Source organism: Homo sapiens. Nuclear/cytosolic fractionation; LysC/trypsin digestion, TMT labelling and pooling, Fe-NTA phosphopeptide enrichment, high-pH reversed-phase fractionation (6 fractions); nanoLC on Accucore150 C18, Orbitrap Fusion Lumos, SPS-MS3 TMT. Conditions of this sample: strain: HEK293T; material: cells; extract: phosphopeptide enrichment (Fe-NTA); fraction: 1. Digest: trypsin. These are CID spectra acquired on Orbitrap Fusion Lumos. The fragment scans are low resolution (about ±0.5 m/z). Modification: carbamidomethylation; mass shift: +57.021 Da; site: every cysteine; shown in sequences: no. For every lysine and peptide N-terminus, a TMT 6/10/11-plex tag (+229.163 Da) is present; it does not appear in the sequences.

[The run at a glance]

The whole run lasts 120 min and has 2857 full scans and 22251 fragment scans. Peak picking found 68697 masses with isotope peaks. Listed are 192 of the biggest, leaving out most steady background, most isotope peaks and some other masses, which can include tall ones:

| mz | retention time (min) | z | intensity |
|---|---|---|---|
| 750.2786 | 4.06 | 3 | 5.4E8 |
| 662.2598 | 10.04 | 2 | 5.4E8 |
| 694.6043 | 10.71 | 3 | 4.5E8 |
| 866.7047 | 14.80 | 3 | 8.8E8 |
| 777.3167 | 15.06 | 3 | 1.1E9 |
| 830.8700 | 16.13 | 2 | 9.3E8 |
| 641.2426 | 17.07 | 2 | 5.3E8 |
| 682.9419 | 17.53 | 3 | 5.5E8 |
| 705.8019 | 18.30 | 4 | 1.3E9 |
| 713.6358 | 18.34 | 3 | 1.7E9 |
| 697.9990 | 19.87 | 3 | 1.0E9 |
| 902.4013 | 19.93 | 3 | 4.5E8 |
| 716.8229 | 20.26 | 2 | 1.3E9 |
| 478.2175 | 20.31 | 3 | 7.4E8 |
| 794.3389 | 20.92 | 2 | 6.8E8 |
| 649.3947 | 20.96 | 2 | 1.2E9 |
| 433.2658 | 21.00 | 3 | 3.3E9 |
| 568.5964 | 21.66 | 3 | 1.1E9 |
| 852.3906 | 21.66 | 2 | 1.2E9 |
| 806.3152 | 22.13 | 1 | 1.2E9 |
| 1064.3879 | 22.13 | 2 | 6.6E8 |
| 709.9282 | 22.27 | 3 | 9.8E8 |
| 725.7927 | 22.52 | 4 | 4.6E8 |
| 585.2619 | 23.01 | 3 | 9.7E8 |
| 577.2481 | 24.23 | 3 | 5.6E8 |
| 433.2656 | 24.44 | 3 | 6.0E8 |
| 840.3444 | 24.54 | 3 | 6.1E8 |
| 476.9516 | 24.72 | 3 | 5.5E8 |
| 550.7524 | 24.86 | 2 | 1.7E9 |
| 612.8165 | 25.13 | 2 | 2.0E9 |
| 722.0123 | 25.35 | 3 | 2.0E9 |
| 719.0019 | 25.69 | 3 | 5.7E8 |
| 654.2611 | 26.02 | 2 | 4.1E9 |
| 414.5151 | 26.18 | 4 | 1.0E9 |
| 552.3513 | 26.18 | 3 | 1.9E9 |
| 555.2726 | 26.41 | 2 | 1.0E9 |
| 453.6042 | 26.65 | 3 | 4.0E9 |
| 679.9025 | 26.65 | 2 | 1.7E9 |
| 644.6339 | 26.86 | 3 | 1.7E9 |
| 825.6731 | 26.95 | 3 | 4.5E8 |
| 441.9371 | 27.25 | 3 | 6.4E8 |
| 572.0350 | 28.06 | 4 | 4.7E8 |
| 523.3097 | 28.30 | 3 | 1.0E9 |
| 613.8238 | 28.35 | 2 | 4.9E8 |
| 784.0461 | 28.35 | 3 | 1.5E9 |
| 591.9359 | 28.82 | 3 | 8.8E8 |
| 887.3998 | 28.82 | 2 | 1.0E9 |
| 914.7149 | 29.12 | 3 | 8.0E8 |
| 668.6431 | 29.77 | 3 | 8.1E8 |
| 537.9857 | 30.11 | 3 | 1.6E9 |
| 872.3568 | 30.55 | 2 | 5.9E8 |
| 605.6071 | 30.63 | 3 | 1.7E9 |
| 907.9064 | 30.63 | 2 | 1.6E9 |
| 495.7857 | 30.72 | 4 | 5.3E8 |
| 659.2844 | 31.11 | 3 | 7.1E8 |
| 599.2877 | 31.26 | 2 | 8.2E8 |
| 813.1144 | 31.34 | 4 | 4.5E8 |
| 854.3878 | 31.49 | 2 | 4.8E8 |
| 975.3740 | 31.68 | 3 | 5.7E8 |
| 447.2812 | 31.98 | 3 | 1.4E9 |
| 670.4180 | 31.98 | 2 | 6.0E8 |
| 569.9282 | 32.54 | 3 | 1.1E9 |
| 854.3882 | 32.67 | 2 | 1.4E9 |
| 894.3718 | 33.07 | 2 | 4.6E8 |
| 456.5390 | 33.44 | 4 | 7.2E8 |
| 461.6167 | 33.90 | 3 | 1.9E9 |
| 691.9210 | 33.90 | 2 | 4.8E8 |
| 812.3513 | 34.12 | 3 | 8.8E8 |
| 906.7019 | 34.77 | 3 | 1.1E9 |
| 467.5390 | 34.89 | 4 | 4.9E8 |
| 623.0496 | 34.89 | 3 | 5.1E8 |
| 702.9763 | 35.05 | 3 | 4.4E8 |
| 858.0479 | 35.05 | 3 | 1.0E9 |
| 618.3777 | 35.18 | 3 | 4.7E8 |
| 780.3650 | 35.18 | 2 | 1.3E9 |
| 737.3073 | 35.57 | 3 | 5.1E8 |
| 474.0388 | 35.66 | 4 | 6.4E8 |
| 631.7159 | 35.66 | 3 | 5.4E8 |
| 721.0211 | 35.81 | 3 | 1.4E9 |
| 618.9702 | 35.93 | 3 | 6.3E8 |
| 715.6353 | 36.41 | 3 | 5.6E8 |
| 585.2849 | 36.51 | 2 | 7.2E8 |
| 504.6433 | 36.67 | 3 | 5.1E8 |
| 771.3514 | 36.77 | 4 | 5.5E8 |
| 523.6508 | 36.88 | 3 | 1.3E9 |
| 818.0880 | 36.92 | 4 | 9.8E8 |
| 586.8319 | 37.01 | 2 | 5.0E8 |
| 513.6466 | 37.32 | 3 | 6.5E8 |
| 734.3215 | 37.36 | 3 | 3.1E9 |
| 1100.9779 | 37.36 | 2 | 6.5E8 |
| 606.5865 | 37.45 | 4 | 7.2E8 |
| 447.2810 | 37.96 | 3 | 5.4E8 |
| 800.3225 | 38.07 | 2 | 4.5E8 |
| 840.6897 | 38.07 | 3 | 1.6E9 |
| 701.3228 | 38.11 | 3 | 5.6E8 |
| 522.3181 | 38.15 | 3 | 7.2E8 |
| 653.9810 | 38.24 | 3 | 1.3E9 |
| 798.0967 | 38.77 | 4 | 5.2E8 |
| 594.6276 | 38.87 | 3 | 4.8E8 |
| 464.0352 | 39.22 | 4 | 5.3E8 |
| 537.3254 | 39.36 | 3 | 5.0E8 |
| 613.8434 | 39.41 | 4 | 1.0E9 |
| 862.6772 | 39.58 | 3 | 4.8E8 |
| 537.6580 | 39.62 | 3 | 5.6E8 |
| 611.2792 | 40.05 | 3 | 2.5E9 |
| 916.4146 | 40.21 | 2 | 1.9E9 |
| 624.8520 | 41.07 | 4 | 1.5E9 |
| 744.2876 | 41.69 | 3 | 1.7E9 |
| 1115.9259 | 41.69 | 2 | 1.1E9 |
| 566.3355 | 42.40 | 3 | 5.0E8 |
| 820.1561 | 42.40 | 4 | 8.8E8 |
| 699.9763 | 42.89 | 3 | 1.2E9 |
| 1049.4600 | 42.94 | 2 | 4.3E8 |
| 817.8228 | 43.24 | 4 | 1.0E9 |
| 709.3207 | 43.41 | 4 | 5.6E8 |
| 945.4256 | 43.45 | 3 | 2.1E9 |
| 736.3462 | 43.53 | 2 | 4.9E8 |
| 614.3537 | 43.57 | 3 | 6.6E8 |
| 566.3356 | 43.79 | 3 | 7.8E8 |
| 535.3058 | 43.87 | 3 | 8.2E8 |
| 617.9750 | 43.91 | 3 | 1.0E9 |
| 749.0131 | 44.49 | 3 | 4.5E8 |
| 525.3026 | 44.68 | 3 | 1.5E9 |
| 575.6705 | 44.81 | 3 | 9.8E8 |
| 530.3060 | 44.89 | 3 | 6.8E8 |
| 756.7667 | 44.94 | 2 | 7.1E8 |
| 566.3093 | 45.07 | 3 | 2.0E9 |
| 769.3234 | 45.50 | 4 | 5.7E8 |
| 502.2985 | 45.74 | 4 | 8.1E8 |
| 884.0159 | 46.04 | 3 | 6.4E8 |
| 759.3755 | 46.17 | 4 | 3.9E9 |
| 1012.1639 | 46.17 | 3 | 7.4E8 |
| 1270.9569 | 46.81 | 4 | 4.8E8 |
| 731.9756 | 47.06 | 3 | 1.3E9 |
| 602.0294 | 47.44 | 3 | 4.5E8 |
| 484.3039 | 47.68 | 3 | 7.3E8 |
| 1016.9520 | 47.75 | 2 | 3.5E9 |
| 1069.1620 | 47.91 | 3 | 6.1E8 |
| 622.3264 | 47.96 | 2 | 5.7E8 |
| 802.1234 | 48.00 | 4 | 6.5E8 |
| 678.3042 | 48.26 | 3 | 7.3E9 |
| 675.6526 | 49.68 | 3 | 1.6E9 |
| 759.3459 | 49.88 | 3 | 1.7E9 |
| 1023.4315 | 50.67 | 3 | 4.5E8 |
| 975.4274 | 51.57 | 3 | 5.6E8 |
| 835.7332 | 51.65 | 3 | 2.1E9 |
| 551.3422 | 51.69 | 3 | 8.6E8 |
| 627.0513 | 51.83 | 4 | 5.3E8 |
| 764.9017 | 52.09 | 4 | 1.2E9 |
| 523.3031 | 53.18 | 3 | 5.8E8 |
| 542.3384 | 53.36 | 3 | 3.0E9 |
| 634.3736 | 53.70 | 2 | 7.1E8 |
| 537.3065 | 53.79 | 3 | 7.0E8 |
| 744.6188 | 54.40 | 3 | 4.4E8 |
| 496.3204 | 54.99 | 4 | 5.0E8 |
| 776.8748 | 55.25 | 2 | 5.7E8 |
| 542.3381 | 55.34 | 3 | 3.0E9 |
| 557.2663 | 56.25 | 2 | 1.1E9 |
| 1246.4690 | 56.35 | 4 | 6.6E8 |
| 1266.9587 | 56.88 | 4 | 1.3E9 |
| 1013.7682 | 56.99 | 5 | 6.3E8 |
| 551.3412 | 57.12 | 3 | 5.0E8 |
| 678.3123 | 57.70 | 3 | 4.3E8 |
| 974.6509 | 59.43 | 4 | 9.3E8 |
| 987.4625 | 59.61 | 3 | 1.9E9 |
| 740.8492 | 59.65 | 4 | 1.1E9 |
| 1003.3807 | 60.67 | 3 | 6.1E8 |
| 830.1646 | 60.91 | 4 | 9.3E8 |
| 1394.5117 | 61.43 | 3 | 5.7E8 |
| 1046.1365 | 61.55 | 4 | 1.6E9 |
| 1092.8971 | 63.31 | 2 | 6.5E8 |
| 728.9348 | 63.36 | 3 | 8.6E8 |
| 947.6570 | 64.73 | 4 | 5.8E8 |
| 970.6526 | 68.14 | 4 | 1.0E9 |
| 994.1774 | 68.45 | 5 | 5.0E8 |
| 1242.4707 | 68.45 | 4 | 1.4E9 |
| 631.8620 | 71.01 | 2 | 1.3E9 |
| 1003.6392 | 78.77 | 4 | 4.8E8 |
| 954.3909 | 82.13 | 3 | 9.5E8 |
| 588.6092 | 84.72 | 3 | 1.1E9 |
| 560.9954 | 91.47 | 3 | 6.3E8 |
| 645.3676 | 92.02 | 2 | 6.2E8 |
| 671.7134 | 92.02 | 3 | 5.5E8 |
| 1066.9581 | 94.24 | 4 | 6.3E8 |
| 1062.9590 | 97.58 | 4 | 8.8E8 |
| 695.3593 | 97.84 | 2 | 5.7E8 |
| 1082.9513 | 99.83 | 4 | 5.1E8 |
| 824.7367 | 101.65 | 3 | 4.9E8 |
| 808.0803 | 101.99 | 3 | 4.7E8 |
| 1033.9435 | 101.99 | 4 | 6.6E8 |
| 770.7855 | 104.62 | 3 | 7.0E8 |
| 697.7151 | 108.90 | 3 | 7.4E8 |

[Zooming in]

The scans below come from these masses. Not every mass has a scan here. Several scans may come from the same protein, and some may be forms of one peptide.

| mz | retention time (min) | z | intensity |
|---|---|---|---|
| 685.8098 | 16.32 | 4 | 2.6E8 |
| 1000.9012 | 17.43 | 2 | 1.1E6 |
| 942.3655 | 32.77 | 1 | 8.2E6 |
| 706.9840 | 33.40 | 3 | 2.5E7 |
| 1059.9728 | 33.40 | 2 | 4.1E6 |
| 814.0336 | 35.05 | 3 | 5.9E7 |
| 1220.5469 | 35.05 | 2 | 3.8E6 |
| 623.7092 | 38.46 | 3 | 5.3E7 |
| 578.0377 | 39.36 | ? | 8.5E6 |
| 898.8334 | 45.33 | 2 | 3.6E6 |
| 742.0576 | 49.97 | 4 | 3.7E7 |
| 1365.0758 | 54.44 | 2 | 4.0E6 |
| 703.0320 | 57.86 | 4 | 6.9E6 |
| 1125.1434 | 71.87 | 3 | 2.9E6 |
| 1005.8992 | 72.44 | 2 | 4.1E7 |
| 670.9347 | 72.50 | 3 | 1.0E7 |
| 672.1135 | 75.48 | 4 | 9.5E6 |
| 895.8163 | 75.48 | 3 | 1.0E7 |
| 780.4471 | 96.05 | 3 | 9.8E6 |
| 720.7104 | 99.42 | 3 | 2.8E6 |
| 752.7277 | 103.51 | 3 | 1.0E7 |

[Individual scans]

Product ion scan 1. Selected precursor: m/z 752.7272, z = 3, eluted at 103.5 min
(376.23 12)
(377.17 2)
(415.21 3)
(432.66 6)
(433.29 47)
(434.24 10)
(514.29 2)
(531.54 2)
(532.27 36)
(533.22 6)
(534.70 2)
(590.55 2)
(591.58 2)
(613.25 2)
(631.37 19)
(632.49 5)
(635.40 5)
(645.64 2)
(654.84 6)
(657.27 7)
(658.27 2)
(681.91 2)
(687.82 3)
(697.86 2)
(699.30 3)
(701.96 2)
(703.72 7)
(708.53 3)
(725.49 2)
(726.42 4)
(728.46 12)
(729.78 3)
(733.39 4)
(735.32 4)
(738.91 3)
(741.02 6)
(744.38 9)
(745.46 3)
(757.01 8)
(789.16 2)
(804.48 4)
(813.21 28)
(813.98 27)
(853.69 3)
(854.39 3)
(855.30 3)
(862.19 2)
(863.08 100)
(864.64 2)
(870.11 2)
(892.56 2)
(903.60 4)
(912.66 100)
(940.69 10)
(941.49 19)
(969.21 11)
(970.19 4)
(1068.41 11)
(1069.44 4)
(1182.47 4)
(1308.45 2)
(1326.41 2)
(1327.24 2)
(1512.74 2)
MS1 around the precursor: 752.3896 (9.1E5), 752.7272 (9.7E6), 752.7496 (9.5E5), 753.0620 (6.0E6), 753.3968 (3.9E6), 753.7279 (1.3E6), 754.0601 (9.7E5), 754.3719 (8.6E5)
Top hit: S[+79.9663]ATDADVVNSGWLVVGK 0.55; else SAT[+79.9663]DADVVNSGWLVVGK 0.40
The peaks do not settle the modification site.
Protein: Golgi-specific brefeldin A-resistance guanine nucleotide exchange factor 1 (GBF1, Q92538)
Fragment ions, taking the likeliest candidate: 376.23 y1 | 377.17 y1 iso1 | 415.21 y2-H2O | 433.29 y2 | 434.24 y2 iso1 | 514.29 y3-H2O | 532.27 y3 | 533.22 y3 iso1 | 631.37 y4 | 632.49 y4 iso1 | 654.84 b11-H2O 2+ | 657.27 b5-H3PO4 | 658.27 b5-H3PO4 iso1 | 726.42 y5-H2O | 744.38 y5 | 745.46 y5 iso1 | 757.01 b12 2+ | 804.48 b13-H2O 2+ | 813.21 b13 2+ | 863.08 b14 2+ | 912.66 b15 2+ | 940.69 b16 2+ | 969.21 b7 | 970.19 b7 iso1 | 1068.41 b8 | 1069.44 b8 iso1 | 1182.47 b9

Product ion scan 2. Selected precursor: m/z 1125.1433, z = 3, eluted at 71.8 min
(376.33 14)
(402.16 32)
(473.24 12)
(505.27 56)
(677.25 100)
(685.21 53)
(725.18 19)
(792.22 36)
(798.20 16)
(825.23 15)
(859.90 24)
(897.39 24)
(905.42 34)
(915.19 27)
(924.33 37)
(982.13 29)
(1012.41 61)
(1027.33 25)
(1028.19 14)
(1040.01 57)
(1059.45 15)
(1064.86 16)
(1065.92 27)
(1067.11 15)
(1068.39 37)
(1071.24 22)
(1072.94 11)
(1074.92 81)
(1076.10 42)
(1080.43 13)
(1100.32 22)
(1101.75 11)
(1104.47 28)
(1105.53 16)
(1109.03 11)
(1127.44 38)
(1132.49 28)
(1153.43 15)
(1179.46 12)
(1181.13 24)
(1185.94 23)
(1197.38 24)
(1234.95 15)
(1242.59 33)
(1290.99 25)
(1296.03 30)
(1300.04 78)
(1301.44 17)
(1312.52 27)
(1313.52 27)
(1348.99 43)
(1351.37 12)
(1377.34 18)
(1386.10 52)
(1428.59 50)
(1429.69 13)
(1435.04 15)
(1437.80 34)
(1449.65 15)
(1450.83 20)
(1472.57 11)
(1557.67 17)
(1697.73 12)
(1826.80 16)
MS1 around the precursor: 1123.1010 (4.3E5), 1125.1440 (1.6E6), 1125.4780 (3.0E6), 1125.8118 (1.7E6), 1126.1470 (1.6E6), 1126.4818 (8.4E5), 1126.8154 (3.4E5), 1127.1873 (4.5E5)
Top hit: GDAPDLVDDGEDES[+79.9663]AEHDEYIDGDEK 0.99
Protein: Spliceosome-associated protein CWC27 homolog (CWC27, Q6UX04)
Fragment ions: 402.16 b2 | 473.24 b3 | 505.27 y2 | 677.25 y4 | 685.21 b5 | 792.22 y5 | 798.20 b6 | 825.23 y12 2+ | 897.39 b7 | 905.42 y6 | 924.33 y14-H3PO4 2+ | 982.13 y15-H3PO4 2+ or b17-H3PO4 2+ | 1012.41 b8 | 1040.01 b18-H3PO4 2+ | 1068.39 y7 | 1074.92 y17-H3PO4 2+ | 1104.47 b19-H3PO4 2+ | 1127.44 b9 | 1132.49 y18-H3PO4 2+ | 1153.43 b19 2+ | 1179.46 y8-H2O | 1185.94 b20-H3PO4 2+ | 1197.38 y8 | 1234.95 b20 2+ | 1242.59 b21-H3PO4 2+ | 1296.03 y21-H3PO4 2+ | 1300.04 b22-H3PO4 2+ | 1312.52 y9 | 1348.99 b22 2+ | 1377.34 b23 2+ | 1386.10 b24-H3PO4 2+ | 1428.59 b12 | 1429.69 b12 iso1 | 1435.04 b24 2+ | 1437.80 y24-H3PO4 2+ | 1449.65 y10 | 1450.83 b25-H3PO4 2+ or y23 2+ | 1557.67 b13 | 1697.73 b15-H3PO4

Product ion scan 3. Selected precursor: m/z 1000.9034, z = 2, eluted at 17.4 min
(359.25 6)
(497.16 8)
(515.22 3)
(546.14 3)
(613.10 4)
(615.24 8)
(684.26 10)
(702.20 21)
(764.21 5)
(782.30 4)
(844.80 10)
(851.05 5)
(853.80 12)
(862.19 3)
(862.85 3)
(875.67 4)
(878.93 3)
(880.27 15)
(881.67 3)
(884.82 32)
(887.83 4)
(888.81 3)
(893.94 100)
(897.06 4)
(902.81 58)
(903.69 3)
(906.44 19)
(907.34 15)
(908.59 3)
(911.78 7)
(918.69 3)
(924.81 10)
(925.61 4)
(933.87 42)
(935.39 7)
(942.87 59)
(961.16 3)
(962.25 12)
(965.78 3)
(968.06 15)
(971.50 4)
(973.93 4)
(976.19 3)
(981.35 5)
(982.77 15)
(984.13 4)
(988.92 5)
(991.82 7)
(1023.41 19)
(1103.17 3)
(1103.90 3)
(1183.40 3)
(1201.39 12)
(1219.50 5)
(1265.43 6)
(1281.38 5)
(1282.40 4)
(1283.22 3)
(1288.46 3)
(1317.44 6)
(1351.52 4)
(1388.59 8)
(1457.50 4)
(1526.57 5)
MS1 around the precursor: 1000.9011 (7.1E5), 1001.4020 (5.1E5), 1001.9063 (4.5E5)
Top hit: AASSSS[+79.9663]PGS[+79.9663]PVASS[+79.9663]PSR 0.30; else AASSS[+79.9663]SPGS[+79.9663]PVASS[+79.9663]PSR 0.25; else AASSSS[+79.9663]PGS[+79.9663]PVAS[+79.9663]SPSR 0.15; else AASSS[+79.9663]SPGS[+79.9663]PVAS[+79.9663]SPSR 0.10
The peaks do not settle the modification site.
Protein: Golgi-specific brefeldin A-resistance guanine nucleotide exchange factor 1 (GBF1, Q92538)
Fragment ions, taking the likeliest candidate: 359.25 y3 | 515.22 y5-H3PO4 | 546.14 b4 | 613.10 y5 | 615.24 b5-H2O | 684.26 y6 | 702.20 b6-H3PO4 | 862.19 y8-H2O | 880.27 y8 | 991.82 precursor-H2O 2+ | 1023.41 b9-H3PO4 | 1183.40 y11-H2O | 1201.39 y11 | 1219.50 b11-H3PO4 | 1317.44 b11 | 1351.52 y12-NH3 | 1388.59 b12 | 1457.50 b13-H2O

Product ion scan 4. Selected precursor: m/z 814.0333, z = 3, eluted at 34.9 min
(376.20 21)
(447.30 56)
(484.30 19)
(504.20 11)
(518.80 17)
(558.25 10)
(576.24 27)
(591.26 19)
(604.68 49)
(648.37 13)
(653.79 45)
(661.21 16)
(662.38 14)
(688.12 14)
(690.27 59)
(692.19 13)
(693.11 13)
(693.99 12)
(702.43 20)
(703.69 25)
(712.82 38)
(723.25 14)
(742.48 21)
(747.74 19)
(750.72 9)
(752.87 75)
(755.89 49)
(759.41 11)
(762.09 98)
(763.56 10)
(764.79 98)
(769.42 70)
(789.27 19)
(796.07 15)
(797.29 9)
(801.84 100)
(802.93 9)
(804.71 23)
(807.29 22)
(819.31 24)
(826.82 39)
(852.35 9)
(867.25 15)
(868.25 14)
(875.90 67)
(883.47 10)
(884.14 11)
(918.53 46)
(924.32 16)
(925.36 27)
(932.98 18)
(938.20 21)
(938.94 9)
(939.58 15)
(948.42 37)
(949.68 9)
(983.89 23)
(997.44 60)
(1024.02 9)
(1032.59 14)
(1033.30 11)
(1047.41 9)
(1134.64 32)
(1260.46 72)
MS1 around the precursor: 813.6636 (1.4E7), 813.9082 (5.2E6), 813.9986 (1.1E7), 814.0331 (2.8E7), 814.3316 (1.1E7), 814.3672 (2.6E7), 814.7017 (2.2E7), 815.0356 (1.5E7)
Top hit: VQEHEDS[+79.9663]GDSEVENEAK 0.95
Protein: U3 small nucleolar RNA-associated protein 18 homolog (UTP18, Q9Y5J1)
Fragment ions: 376.20 y1 | 447.30 y2 | 484.30 b6 2+ | 518.80 b7-H3PO4 2+ | 558.25 a3 or y3-H2O | 576.24 y3 | 604.68 b9-H3PO4 2+ | 648.37 b10-H3PO4 2+ | 653.79 y10 2+ or b9 2+ | 690.27 y4 | 712.82 b11-H3PO4 2+ | 723.25 b4 | 752.87 b11-H2O 2+ | 762.09 b11 2+ | 819.31 y5 | 826.82 b13-H3PO4 2+ | 852.35 b5 | 875.90 b13 2+ | 884.14 b14-H3PO4 2+ | 918.53 y6 | 932.98 b14 2+ | 948.42 b15-H3PO4 2+ | 997.44 b15 2+ | 1024.02 b16-H2O 2+ | 1033.30 b16 2+ | 1047.41 y7 | 1134.64 y8

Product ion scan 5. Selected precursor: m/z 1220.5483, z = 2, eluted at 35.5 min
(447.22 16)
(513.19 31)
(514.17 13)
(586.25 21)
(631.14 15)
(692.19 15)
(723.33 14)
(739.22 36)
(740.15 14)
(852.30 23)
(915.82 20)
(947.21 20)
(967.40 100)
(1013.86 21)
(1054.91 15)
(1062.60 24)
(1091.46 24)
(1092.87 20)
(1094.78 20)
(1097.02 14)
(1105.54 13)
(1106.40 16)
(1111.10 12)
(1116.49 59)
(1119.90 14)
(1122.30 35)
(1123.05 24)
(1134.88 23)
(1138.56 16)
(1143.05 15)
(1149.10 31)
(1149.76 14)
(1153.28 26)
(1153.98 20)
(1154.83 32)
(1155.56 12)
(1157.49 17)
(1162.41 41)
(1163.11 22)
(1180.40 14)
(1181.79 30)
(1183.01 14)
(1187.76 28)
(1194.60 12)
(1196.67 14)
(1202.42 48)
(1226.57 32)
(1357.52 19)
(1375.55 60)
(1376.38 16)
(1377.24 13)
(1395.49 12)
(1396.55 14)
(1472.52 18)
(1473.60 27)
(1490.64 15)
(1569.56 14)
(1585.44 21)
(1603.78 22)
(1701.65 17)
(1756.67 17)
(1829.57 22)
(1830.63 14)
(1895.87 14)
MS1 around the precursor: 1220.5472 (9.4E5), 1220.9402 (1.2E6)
Same neutral mass as scan 4, in a different charge state. A modification may sit on another residue here, which would move the fragments between the two sites. Shared peaks include that scan's b4, b5 and y2.
Top hit: VQEHEDSGDS[+79.9663]EVENEAK 0.95
Protein: U3 small nucleolar RNA-associated protein 18 homolog (UTP18, Q9Y5J1)
Fragment ions: 447.22 y2 | 586.25 b3 | 723.33 b4 | 852.30 b5 | 967.40 b6 | 1116.49 y8-H3PO4 | 1226.57 b9 | 1375.55 y11-H3PO4 | 1376.38 y11-H3PO4 iso1 | 1473.60 y11 | 1490.64 y12-H3PO4 | 1756.67 y14-H3PO4 | 1895.87 b15-H3PO4

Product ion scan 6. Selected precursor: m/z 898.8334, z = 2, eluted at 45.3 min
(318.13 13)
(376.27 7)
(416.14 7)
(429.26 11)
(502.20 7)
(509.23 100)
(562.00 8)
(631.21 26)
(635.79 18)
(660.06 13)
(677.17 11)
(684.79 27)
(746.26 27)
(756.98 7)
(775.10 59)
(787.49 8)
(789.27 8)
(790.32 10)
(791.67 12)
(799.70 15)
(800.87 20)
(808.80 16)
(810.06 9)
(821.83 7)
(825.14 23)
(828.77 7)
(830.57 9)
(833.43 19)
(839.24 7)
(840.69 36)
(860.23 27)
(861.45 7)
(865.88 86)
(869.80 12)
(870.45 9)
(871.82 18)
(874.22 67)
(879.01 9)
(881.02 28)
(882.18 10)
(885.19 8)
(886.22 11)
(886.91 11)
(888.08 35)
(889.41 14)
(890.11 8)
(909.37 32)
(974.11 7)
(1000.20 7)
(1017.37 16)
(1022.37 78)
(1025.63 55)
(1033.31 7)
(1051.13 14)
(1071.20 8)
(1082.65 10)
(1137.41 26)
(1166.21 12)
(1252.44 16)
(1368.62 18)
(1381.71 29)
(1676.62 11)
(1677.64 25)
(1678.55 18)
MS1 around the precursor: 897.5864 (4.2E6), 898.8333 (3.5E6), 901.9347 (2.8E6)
Top hit: SNAEDYLDDEDS[+79.9663]D 0.99
Protein: Osteoclast-stimulating factor 1 (OSTF1, Q92882)
Fragment ions: 318.13 y3-H3PO4 | 416.14 y3 | 502.20 b3 | 562.00 y5-H3PO4 | 631.21 b4 | 660.06 y5 | 677.17 y6-H3PO4 | 746.26 b5 | 756.98 y6-H2O | 775.10 y6 | 790.32 y7-H3PO4 | 888.08 y7 | 909.37 b6 | 1022.37 b7 | 1033.31 y8-H2O | 1051.13 y8 | 1137.41 b8 | 1166.21 y9 | 1252.44 b9

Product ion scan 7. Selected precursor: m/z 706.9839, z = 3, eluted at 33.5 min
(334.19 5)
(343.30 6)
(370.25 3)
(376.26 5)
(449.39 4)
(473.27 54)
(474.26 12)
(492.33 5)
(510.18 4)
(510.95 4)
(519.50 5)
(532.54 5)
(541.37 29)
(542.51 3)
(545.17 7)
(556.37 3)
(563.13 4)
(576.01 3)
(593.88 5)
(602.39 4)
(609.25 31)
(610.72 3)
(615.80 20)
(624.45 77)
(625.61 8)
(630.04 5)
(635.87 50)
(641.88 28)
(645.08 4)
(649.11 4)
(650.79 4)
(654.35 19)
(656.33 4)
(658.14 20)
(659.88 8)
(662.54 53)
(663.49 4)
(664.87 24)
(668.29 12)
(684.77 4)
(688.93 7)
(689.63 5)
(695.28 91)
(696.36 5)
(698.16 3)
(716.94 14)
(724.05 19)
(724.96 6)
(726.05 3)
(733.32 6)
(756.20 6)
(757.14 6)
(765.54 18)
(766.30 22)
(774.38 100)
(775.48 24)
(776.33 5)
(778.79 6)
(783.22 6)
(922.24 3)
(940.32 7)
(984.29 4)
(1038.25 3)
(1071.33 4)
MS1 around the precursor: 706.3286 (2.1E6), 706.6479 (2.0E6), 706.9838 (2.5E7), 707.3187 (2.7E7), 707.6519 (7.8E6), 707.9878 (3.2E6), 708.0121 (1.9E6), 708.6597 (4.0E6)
Top hit: AEDGATPS[+79.9663]PSNET[+79.9663]PK 0.90; else AEDGAT[+79.9663]PSPSNET[+79.9663]PK 0.10
The peaks do not settle the modification site.
Protein: Myristoylated alanine-rich C-kinase substrate (MARCKS, P29966)
Fragment ions, taking the likeliest candidate: 343.30 y4-H3PO4 2+ | 376.26 y1 | 473.27 y2 | 474.26 y2 iso1 | 492.33 y7-H3PO4 2+ | 541.37 y7 2+ | 545.17 b3 | 556.37 y3-H3PO4 | 602.39 b4 | 615.80 y8-H2O 2+ | 624.45 y9-H3PO4 2+ or y8 2+ | 654.35 y3 | 659.88 b11-H2O 2+ | 724.05 y10 2+ | 766.30 y4-NH3 | 774.38 b6 | 775.48 b6 iso1 | 783.22 y4 | 984.29 y6

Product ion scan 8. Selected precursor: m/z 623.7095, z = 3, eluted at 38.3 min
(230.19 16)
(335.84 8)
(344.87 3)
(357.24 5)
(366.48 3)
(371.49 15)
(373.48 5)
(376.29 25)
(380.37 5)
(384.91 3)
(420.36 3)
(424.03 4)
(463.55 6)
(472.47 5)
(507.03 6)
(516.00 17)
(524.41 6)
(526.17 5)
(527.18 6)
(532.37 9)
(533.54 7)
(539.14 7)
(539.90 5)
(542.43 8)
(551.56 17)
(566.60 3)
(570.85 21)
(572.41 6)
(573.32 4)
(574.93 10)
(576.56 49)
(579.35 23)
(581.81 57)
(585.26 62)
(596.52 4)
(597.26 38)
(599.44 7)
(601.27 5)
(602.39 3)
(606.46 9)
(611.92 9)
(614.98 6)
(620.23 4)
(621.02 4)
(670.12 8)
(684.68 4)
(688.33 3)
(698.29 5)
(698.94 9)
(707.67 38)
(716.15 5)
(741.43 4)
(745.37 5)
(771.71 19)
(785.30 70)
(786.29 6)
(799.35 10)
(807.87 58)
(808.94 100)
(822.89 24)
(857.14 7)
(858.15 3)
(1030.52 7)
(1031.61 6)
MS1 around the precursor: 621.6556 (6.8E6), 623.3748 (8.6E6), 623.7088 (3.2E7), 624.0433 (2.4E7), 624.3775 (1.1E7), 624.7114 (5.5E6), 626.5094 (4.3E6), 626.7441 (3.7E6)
Top hit: EDVPPGTSILRVK 0.45
Protein: Protocadherin gamma-B7 (PCDHGB7, Q9Y5F8), if the peptide is right
Fragment ions: 335.84 b4 2+ | 376.29 y1 | 698.94 y11 2+

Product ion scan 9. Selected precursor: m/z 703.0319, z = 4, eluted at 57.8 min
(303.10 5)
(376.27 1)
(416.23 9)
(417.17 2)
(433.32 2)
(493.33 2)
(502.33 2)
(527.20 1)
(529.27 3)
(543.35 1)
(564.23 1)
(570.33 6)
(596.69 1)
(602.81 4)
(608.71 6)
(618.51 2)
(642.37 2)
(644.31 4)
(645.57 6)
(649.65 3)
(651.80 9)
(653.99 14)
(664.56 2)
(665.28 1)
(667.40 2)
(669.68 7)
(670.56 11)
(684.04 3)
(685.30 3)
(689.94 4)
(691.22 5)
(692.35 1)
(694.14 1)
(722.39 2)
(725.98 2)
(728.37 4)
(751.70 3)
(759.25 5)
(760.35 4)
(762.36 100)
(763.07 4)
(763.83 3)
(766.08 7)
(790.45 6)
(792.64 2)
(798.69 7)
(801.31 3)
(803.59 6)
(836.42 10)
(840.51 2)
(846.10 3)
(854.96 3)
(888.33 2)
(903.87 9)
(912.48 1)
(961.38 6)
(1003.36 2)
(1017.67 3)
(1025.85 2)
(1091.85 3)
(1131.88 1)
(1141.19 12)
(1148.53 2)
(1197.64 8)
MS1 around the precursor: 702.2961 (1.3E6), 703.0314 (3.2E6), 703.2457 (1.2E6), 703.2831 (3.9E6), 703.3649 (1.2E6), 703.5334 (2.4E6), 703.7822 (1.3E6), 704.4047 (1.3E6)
Top hit: KTS[+79.9663]S[+79.9663]DDES[+79.9663]EEDEDDLLQR 0.40; else KT[+79.9663]SS[+79.9663]DDES[+79.9663]EEDEDDLLQR 0.30; else KT[+79.9663]S[+79.9663]SDDES[+79.9663]EEDEDDLLQR 0.25
The peaks do not settle the modification site.
Protein: U3 small nucleolar RNA-associated protein 18 homolog (UTP18, Q9Y5J1)
Fragment ions, taking the likeliest candidate: 303.10 y2 | 416.23 y3 | 417.17 y3 iso1 | 502.33 y8 2+ | 529.27 y4 | 644.31 y5 | 670.56 b2-H2O | 691.22 b7 2+ | 759.25 y6 | 790.45 b9-H3PO4 2+ | 836.42 y13 2+ or b16 3+ | 854.96 b10-H3PO4 2+ | 903.87 b10 2+ | 961.38 b11 2+ | 1025.85 b12 2+ | 1091.85 b14-H3PO4 2+ | 1141.19 b14 2+ | 1197.64 b15 2+

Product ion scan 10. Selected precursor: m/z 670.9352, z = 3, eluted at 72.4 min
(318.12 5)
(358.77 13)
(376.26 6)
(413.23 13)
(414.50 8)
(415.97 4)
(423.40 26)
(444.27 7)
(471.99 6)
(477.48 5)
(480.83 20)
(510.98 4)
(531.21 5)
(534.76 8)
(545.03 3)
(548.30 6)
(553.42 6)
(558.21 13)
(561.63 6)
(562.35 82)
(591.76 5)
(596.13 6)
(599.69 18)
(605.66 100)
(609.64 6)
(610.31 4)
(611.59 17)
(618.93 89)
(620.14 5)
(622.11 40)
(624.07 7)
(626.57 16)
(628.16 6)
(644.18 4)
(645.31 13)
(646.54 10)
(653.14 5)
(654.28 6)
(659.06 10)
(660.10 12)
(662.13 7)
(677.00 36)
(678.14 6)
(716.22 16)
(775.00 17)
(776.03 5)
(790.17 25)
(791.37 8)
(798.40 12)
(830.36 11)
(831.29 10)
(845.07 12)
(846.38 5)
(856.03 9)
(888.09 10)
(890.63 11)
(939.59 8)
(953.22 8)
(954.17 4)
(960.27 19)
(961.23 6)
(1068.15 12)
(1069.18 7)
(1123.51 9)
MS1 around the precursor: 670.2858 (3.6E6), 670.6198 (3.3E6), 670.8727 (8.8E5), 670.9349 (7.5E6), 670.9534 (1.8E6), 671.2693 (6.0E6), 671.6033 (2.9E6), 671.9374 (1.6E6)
Relative to scan 6, the neutral mass is about 214.13 Da heavier. The peaks in common include that scan's y3, y5, y6 and y7. Shifted by that mass: scan 6's b3 to 716.22 (b5 here), b5 to 960.27 (b7 here), b6 to 1123.51 (b8 here).
Top hit: TLSNAEDYLDDEDS[+79.9663]D 0.99
Protein: Osteoclast-stimulating factor 1 (OSTF1, Q92882)
Fragment ions: 318.12 y3-H3PO4 | 358.77 b5 2+ | 415.97 y3 | 444.27 b2 | 480.83 b7 2+ | 531.21 b3 | 545.03 y4 | 562.35 b8 2+ | 618.93 b9 2+ | 628.16 b4-NH3 | 645.31 b4 | 660.10 y5 | 677.00 y6-H3PO4 | 678.14 y6-H3PO4 iso1 | 716.22 b5 | 775.00 y6 | 776.03 y6 iso1 | 790.17 y7-H3PO4 | 791.37 y7-H3PO4 iso1 | 798.40 b12 2+ | 856.03 b13 2+ | 888.09 y7 | 890.63 b14-H3PO4 2+ | 953.22 y8-H3PO4 | 954.17 y8-H3PO4 iso1 | 960.27 b7 | 961.23 b7 iso1 | 1068.15 y9-H3PO4 | 1069.18 y9-H3PO4 iso1 | 1123.51 b8

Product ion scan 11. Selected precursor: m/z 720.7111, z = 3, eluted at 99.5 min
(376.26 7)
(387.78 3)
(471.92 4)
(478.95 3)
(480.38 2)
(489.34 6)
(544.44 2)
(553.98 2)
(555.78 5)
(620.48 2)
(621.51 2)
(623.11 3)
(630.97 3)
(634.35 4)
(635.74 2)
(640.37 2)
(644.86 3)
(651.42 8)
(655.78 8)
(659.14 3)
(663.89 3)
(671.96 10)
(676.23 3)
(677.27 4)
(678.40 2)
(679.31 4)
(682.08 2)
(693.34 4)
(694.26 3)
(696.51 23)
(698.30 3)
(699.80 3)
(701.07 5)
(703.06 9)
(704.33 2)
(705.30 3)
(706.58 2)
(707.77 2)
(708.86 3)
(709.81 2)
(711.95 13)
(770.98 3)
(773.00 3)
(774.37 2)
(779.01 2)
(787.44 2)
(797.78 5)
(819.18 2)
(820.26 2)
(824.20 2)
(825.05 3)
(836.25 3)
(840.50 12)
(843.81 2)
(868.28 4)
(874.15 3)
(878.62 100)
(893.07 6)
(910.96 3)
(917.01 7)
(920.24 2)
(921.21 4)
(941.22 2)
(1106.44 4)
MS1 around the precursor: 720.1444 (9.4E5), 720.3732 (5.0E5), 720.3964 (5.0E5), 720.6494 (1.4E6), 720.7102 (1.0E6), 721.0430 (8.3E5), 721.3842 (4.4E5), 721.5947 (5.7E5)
Top hit: VTNGAFTGEIS[+79.9663]PGMIK 0.90
Protein: Triosephosphate isomerase (TPI1, P60174)
Fragment ions: 376.26 y1 | 677.27 y4 | 678.40 y4 iso1 | 774.37 y5 | 941.22 y6 | 1106.44 b9

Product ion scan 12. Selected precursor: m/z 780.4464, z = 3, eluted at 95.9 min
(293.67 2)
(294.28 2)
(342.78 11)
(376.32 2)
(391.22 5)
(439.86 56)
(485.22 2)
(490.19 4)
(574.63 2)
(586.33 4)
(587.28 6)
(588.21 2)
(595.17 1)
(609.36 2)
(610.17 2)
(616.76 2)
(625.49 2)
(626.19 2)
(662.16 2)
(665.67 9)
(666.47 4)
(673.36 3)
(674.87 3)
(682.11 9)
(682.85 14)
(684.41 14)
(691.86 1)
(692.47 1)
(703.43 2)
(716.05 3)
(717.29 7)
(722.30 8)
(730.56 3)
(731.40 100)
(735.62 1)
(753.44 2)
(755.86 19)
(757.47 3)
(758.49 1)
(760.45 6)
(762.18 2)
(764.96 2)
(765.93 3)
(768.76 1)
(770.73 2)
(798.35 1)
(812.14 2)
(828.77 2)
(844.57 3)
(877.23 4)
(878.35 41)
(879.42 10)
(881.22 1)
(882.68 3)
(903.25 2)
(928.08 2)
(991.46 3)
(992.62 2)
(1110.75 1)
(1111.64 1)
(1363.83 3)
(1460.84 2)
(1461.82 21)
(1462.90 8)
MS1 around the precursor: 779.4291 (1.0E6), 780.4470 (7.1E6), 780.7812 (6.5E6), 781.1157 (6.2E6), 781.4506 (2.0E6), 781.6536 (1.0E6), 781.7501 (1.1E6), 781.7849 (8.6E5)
Top hit: VRPAS[+79.9663]TGGLSLLPPPPGGK 0.55; else VRPASTGGLS[+79.9663]LLPPPPGGK 0.35; else VRPAST[+79.9663]GGLSLLPPPPGGK 0.10
The peaks do not settle the modification site.
Protein: Adaptin ear-binding coat-associated protein 2 (NECAP2, Q9NVZ3)
Fragment ions, taking the likeliest candidate: 342.78 y5 2+ | 391.22 y6 2+ | 439.86 y7 2+ | 485.22 b2 | 490.19 y3 | 574.63 b9 2+ | 587.28 y4 | 588.21 y4 iso1 | 626.19 b11-H3PO4 2+ | 665.67 b11-H2O 2+ or y18-NH3 3+ | 674.87 b11 2+ | 682.85 b12-H3PO4 2+ | 684.41 y5 | 722.30 b5-H3PO4 or b12-H2O 2+ | 731.40 b12 2+ | 760.45 y14 2+ | 878.35 y7 | 991.46 y8 | 992.62 y8 iso1 | 1363.83 b12-H3PO4 | 1460.84 b13-H3PO4 | 1461.82 b12 | 1462.90 b12 iso1

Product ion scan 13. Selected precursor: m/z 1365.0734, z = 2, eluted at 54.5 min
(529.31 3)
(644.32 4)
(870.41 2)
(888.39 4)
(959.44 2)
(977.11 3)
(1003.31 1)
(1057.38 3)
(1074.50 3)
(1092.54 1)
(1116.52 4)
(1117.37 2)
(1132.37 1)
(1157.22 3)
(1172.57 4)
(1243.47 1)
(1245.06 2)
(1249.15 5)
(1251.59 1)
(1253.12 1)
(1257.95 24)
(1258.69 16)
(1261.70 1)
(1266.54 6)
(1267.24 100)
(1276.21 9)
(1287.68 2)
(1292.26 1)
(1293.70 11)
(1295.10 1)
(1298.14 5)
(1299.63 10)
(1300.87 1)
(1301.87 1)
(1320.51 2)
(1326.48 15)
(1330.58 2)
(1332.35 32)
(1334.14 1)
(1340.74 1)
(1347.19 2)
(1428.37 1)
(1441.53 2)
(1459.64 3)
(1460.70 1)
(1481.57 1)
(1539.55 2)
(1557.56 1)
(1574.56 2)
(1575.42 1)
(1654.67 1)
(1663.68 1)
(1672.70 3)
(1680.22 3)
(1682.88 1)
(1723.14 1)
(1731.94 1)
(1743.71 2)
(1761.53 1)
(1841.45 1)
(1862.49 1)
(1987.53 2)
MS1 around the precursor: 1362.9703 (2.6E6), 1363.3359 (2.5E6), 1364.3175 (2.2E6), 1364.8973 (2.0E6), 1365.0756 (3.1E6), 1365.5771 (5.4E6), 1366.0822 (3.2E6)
Top hit: KTS[+79.9663]SDDES[+79.9663]EEDEDDLLQR 0.40; else KTSS[+79.9663]DDES[+79.9663]EEDEDDLLQR 0.30; else KT[+79.9663]SSDDES[+79.9663]EEDEDDLLQR 0.20
The peaks do not settle the modification site.
Protein: U3 small nucleolar RNA-associated protein 18 homolog (UTP18, Q9Y5J1)
Fragment ions, taking the likeliest candidate: 529.31 y4 | 644.32 y5 | 870.41 y7-H2O | 888.39 y7 | 959.44 b5-H3PO4 | 1057.38 b5 | 1074.50 b6-H3PO4 | 1172.57 b6 | 1330.58 y11-H3PO4 | 1459.64 y12-H3PO4 | 1460.70 y12-H3PO4 iso1 | 1539.55 y12-H2O | 1574.56 y13-H3PO4 | 1575.42 y13-H3PO4 iso1 | 1672.70 y13 | 1743.71 b11-H3PO4

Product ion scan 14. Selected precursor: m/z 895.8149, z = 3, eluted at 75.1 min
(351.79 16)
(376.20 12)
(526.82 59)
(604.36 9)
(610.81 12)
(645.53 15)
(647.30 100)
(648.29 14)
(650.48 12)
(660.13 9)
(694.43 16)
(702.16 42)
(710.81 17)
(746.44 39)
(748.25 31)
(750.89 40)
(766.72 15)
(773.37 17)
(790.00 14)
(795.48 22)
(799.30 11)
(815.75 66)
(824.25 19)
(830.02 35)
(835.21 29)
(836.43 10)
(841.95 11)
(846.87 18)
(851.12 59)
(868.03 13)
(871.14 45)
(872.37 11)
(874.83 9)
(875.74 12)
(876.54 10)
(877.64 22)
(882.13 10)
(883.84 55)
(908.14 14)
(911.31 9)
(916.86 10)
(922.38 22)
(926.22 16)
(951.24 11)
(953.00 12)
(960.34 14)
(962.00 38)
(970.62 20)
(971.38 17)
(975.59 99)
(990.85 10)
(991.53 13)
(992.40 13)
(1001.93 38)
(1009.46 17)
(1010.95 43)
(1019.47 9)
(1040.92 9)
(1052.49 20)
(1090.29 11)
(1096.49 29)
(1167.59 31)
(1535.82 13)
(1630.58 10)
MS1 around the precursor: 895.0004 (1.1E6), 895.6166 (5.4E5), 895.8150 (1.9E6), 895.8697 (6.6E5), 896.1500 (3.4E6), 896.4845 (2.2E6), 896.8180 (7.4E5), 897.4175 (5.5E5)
Top hit: KDAPIS[+79.9663]PASIASSSSTPSSK 0.99
Protein: Transducin-like enhancer protein 4 (TLE4, Q04727)
Fragment ions: 351.79 b2 2+ | 376.20 y1 | 526.82 b6-H3PO4 2+ | 610.81 b8-H3PO4 2+ | 647.30 y4 | 648.29 y4 iso1 | 660.13 b8 2+ | 702.16 b2 | 710.81 b10-H3PO4 2+ or y13-H2O 2+ | 746.44 b11-H3PO4 2+ | 748.25 y5 | 750.89 b10-H2O 2+ | 773.37 b3 | 790.00 b12-H3PO4 2+ | 795.48 b11 2+ | 830.02 b12-H2O 2+ | 835.21 y6 | 908.14 y17-H3PO4 2+ or y16 2+ | 916.86 b14-H2O 2+ | 922.38 y7 | 926.22 b14 2+ | 960.34 b15-H2O 2+ | 1009.46 y8 | 1010.95 b16-H2O 2+ | 1019.47 b17-H3PO4 2+ | 1040.92 y19-H2O 2+ | 1052.49 b6-H3PO4 | 1096.49 y9 | 1167.59 y10 | 1535.82 y14

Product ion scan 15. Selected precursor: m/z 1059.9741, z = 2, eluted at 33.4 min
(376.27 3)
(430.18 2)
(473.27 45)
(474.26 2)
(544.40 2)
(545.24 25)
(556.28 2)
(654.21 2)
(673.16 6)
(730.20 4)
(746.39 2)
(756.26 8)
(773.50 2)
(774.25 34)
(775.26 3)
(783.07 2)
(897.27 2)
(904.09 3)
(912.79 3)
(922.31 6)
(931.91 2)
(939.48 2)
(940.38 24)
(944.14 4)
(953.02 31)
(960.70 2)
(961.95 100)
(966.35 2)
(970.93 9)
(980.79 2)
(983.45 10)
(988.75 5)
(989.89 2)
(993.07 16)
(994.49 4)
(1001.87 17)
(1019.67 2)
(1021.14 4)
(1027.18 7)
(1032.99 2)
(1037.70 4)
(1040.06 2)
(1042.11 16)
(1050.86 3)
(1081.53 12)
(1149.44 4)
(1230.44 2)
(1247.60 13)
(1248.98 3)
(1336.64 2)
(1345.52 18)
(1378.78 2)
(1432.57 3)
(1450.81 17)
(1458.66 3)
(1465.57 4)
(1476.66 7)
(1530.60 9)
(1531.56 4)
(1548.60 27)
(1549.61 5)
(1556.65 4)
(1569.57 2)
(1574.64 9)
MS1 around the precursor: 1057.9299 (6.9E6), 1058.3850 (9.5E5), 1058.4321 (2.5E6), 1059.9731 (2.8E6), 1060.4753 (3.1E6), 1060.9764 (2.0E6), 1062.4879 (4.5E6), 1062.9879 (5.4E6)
Same neutral mass as scan 7, in a different charge state and at about the same time. Shared peaks include that scan's b3, b6, y1, y2 and y3.
Top hit: AEDGATPS[+79.9663]PSNET[+79.9663]PK 0.99
Protein: Myristoylated alanine-rich C-kinase substrate (MARCKS, P29966)
Fragment ions: 376.27 y1 | 430.18 b2 | 473.27 y2 | 474.26 y2 iso1 | 545.24 b3 | 556.28 y3-H3PO4 | 654.21 y3 | 746.39 a6 | 756.26 b6-H2O | 774.25 b6 | 775.26 b6 iso1 | 940.38 b8-H3PO4 | 983.45 y7-H3PO4 | 1050.86 precursor-H2O 2+ | 1081.53 y7 | 1230.44 y8-H2O | 1247.60 y9-H3PO4 | 1336.64 b11 | 1345.52 y9 | 1465.57 b12 | 1476.66 y12-H3PO4 | 1548.60 b13-H3PO4 | 1549.61 b13-H3PO4 iso1 | 1556.65 y12-H2O | 1574.64 y12

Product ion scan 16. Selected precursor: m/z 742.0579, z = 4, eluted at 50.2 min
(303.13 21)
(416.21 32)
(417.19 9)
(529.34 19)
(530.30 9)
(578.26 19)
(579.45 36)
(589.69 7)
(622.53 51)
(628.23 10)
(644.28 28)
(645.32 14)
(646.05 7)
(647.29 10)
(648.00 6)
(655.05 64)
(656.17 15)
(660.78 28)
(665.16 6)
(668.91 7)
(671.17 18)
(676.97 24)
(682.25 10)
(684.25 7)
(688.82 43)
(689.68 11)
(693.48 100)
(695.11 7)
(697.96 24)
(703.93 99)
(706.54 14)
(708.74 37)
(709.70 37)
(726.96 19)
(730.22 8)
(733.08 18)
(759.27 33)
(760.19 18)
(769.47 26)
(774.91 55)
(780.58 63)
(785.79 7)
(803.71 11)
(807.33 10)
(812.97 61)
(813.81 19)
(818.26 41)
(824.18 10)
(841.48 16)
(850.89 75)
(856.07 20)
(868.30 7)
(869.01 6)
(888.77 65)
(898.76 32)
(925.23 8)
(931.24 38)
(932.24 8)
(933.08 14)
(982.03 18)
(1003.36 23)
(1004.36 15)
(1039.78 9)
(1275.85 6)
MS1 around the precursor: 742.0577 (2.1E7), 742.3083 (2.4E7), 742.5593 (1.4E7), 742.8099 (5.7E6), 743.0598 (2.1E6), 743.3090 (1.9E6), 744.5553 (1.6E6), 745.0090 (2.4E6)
Top hit: RKTS[+79.9663]S[+79.9663]DDES[+79.9663]EEDEDDLLQR 0.55; else RKT[+79.9663]SS[+79.9663]DDES[+79.9663]EEDEDDLLQR 0.20; else RKT[+79.9663]S[+79.9663]SDDES[+79.9663]EEDEDDLLQR 0.20
The peaks do not settle the modification site.
Protein: U3 small nucleolar RNA-associated protein 18 homolog (UTP18, Q9Y5J1)
Fragment ions, taking the likeliest candidate: 303.13 y2 | 416.21 y3 | 417.19 y3 iso1 | 529.34 y4 | 530.30 y4 iso1 | 579.45 b10-H3PO4 3+ | 589.69 b5 2+ | 644.28 y5 | 645.32 y5 iso1 | 647.29 b6 2+ | 655.05 b11 3+ | 693.48 b12 3+ | 759.27 y6 | 760.19 y6 iso1 | 769.47 b8 2+ | 774.91 b14 3+ | 780.58 b15-H3PO4 3+ | 803.71 b9-H3PO4 2+ | 812.97 b15 3+ | 818.26 b16-H3PO4 3+ | 850.89 b16 3+ | 868.30 b10-H3PO4 2+ | 931.24 b18 3+ | 933.08 b11-H3PO4 2+ | 982.03 b11 2+ | 1003.36 y8 | 1004.36 y8 iso1 | 1039.78 b12 2+ | 1275.85 b16 2+

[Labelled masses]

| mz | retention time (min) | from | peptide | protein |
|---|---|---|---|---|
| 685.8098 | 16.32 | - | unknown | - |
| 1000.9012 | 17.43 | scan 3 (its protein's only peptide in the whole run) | AASSSS[+79.9663]PGS[+79.9663]PVASS[+79.9663]PSR (site uncertain) | GBF1 (rests on one peptide) |
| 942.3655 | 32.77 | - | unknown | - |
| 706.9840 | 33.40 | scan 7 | AEDGATPS[+79.9663]PSNET[+79.9663]PK (site uncertain) | MARCKS |
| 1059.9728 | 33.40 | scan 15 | AEDGATPS[+79.9663]PSNET[+79.9663]PK | MARCKS |
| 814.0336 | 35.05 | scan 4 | VQEHEDS[+79.9663]GDSEVENEAK | UTP18 |
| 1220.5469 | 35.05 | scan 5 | VQEHEDSGDS[+79.9663]EVENEAK | UTP18 |
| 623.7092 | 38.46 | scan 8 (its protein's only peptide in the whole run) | EDVPPGTSILRVK (only a guess) | PCDHGB7, if the peptide is right (rests on one peptide) |
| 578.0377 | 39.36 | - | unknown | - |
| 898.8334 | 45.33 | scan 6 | SNAEDYLDDEDS[+79.9663]D | OSTF1 |
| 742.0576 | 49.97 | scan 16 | RKTS[+79.9663]S[+79.9663]DDES[+79.9663]EEDEDDLLQR (site uncertain) | UTP18 |
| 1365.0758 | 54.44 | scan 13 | KTS[+79.9663]SDDES[+79.9663]EEDEDDLLQR (site uncertain) | UTP18 |
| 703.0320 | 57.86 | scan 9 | KTS[+79.9663]S[+79.9663]DDES[+79.9663]EEDEDDLLQR (site uncertain) | UTP18 |
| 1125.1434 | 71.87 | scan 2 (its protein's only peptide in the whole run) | GDAPDLVDDGEDES[+79.9663]AEHDEYIDGDEK | CWC27 (rests on one peptide) |
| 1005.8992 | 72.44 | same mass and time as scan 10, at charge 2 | TLSNAEDYLDDEDS[+79.9663]D | OSTF1 |
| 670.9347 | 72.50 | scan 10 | TLSNAEDYLDDEDS[+79.9663]D | OSTF1 |
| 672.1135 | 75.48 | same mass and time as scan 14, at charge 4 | KDAPIS[+79.9663]PASIASSSSTPSSK | TLE4 |
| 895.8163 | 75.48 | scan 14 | KDAPIS[+79.9663]PASIASSSSTPSSK | TLE4 |
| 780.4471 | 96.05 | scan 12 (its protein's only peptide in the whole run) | VRPAS[+79.9663]TGGLSLLPPPPGGK (site uncertain) | NECAP2 (rests on one peptide) |
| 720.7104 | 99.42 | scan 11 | VTNGAFTGEIS[+79.9663]PGMIK | TPI1 |
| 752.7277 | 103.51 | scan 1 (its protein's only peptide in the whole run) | S[+79.9663]ATDADVVNSGWLVVGK (site uncertain) | GBF1 (rests on one peptide) |

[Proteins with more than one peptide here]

- Scans 1 and 3: 2 peptides of Golgi-specific brefeldin A-resistance guanine nucleotide exchange factor 1 (GBF1, Q92538). These scans cover residues 1336-1352 and 1777-1793 of its 1860 residues.
- Scans 4, 5, 9, 13 and 16: 3 peptides of U3 small nucleolar RNA-associated protein 18 homolog (UTP18, Q9Y5J1). These scans cover residues 115-131 and 202-220 of its 556 residues.
- Scans 6 and 10: 2 peptides of Osteoclast-stimulating factor 1 (OSTF1, Q92882). These scans cover residues 200-214 of its 214 residues.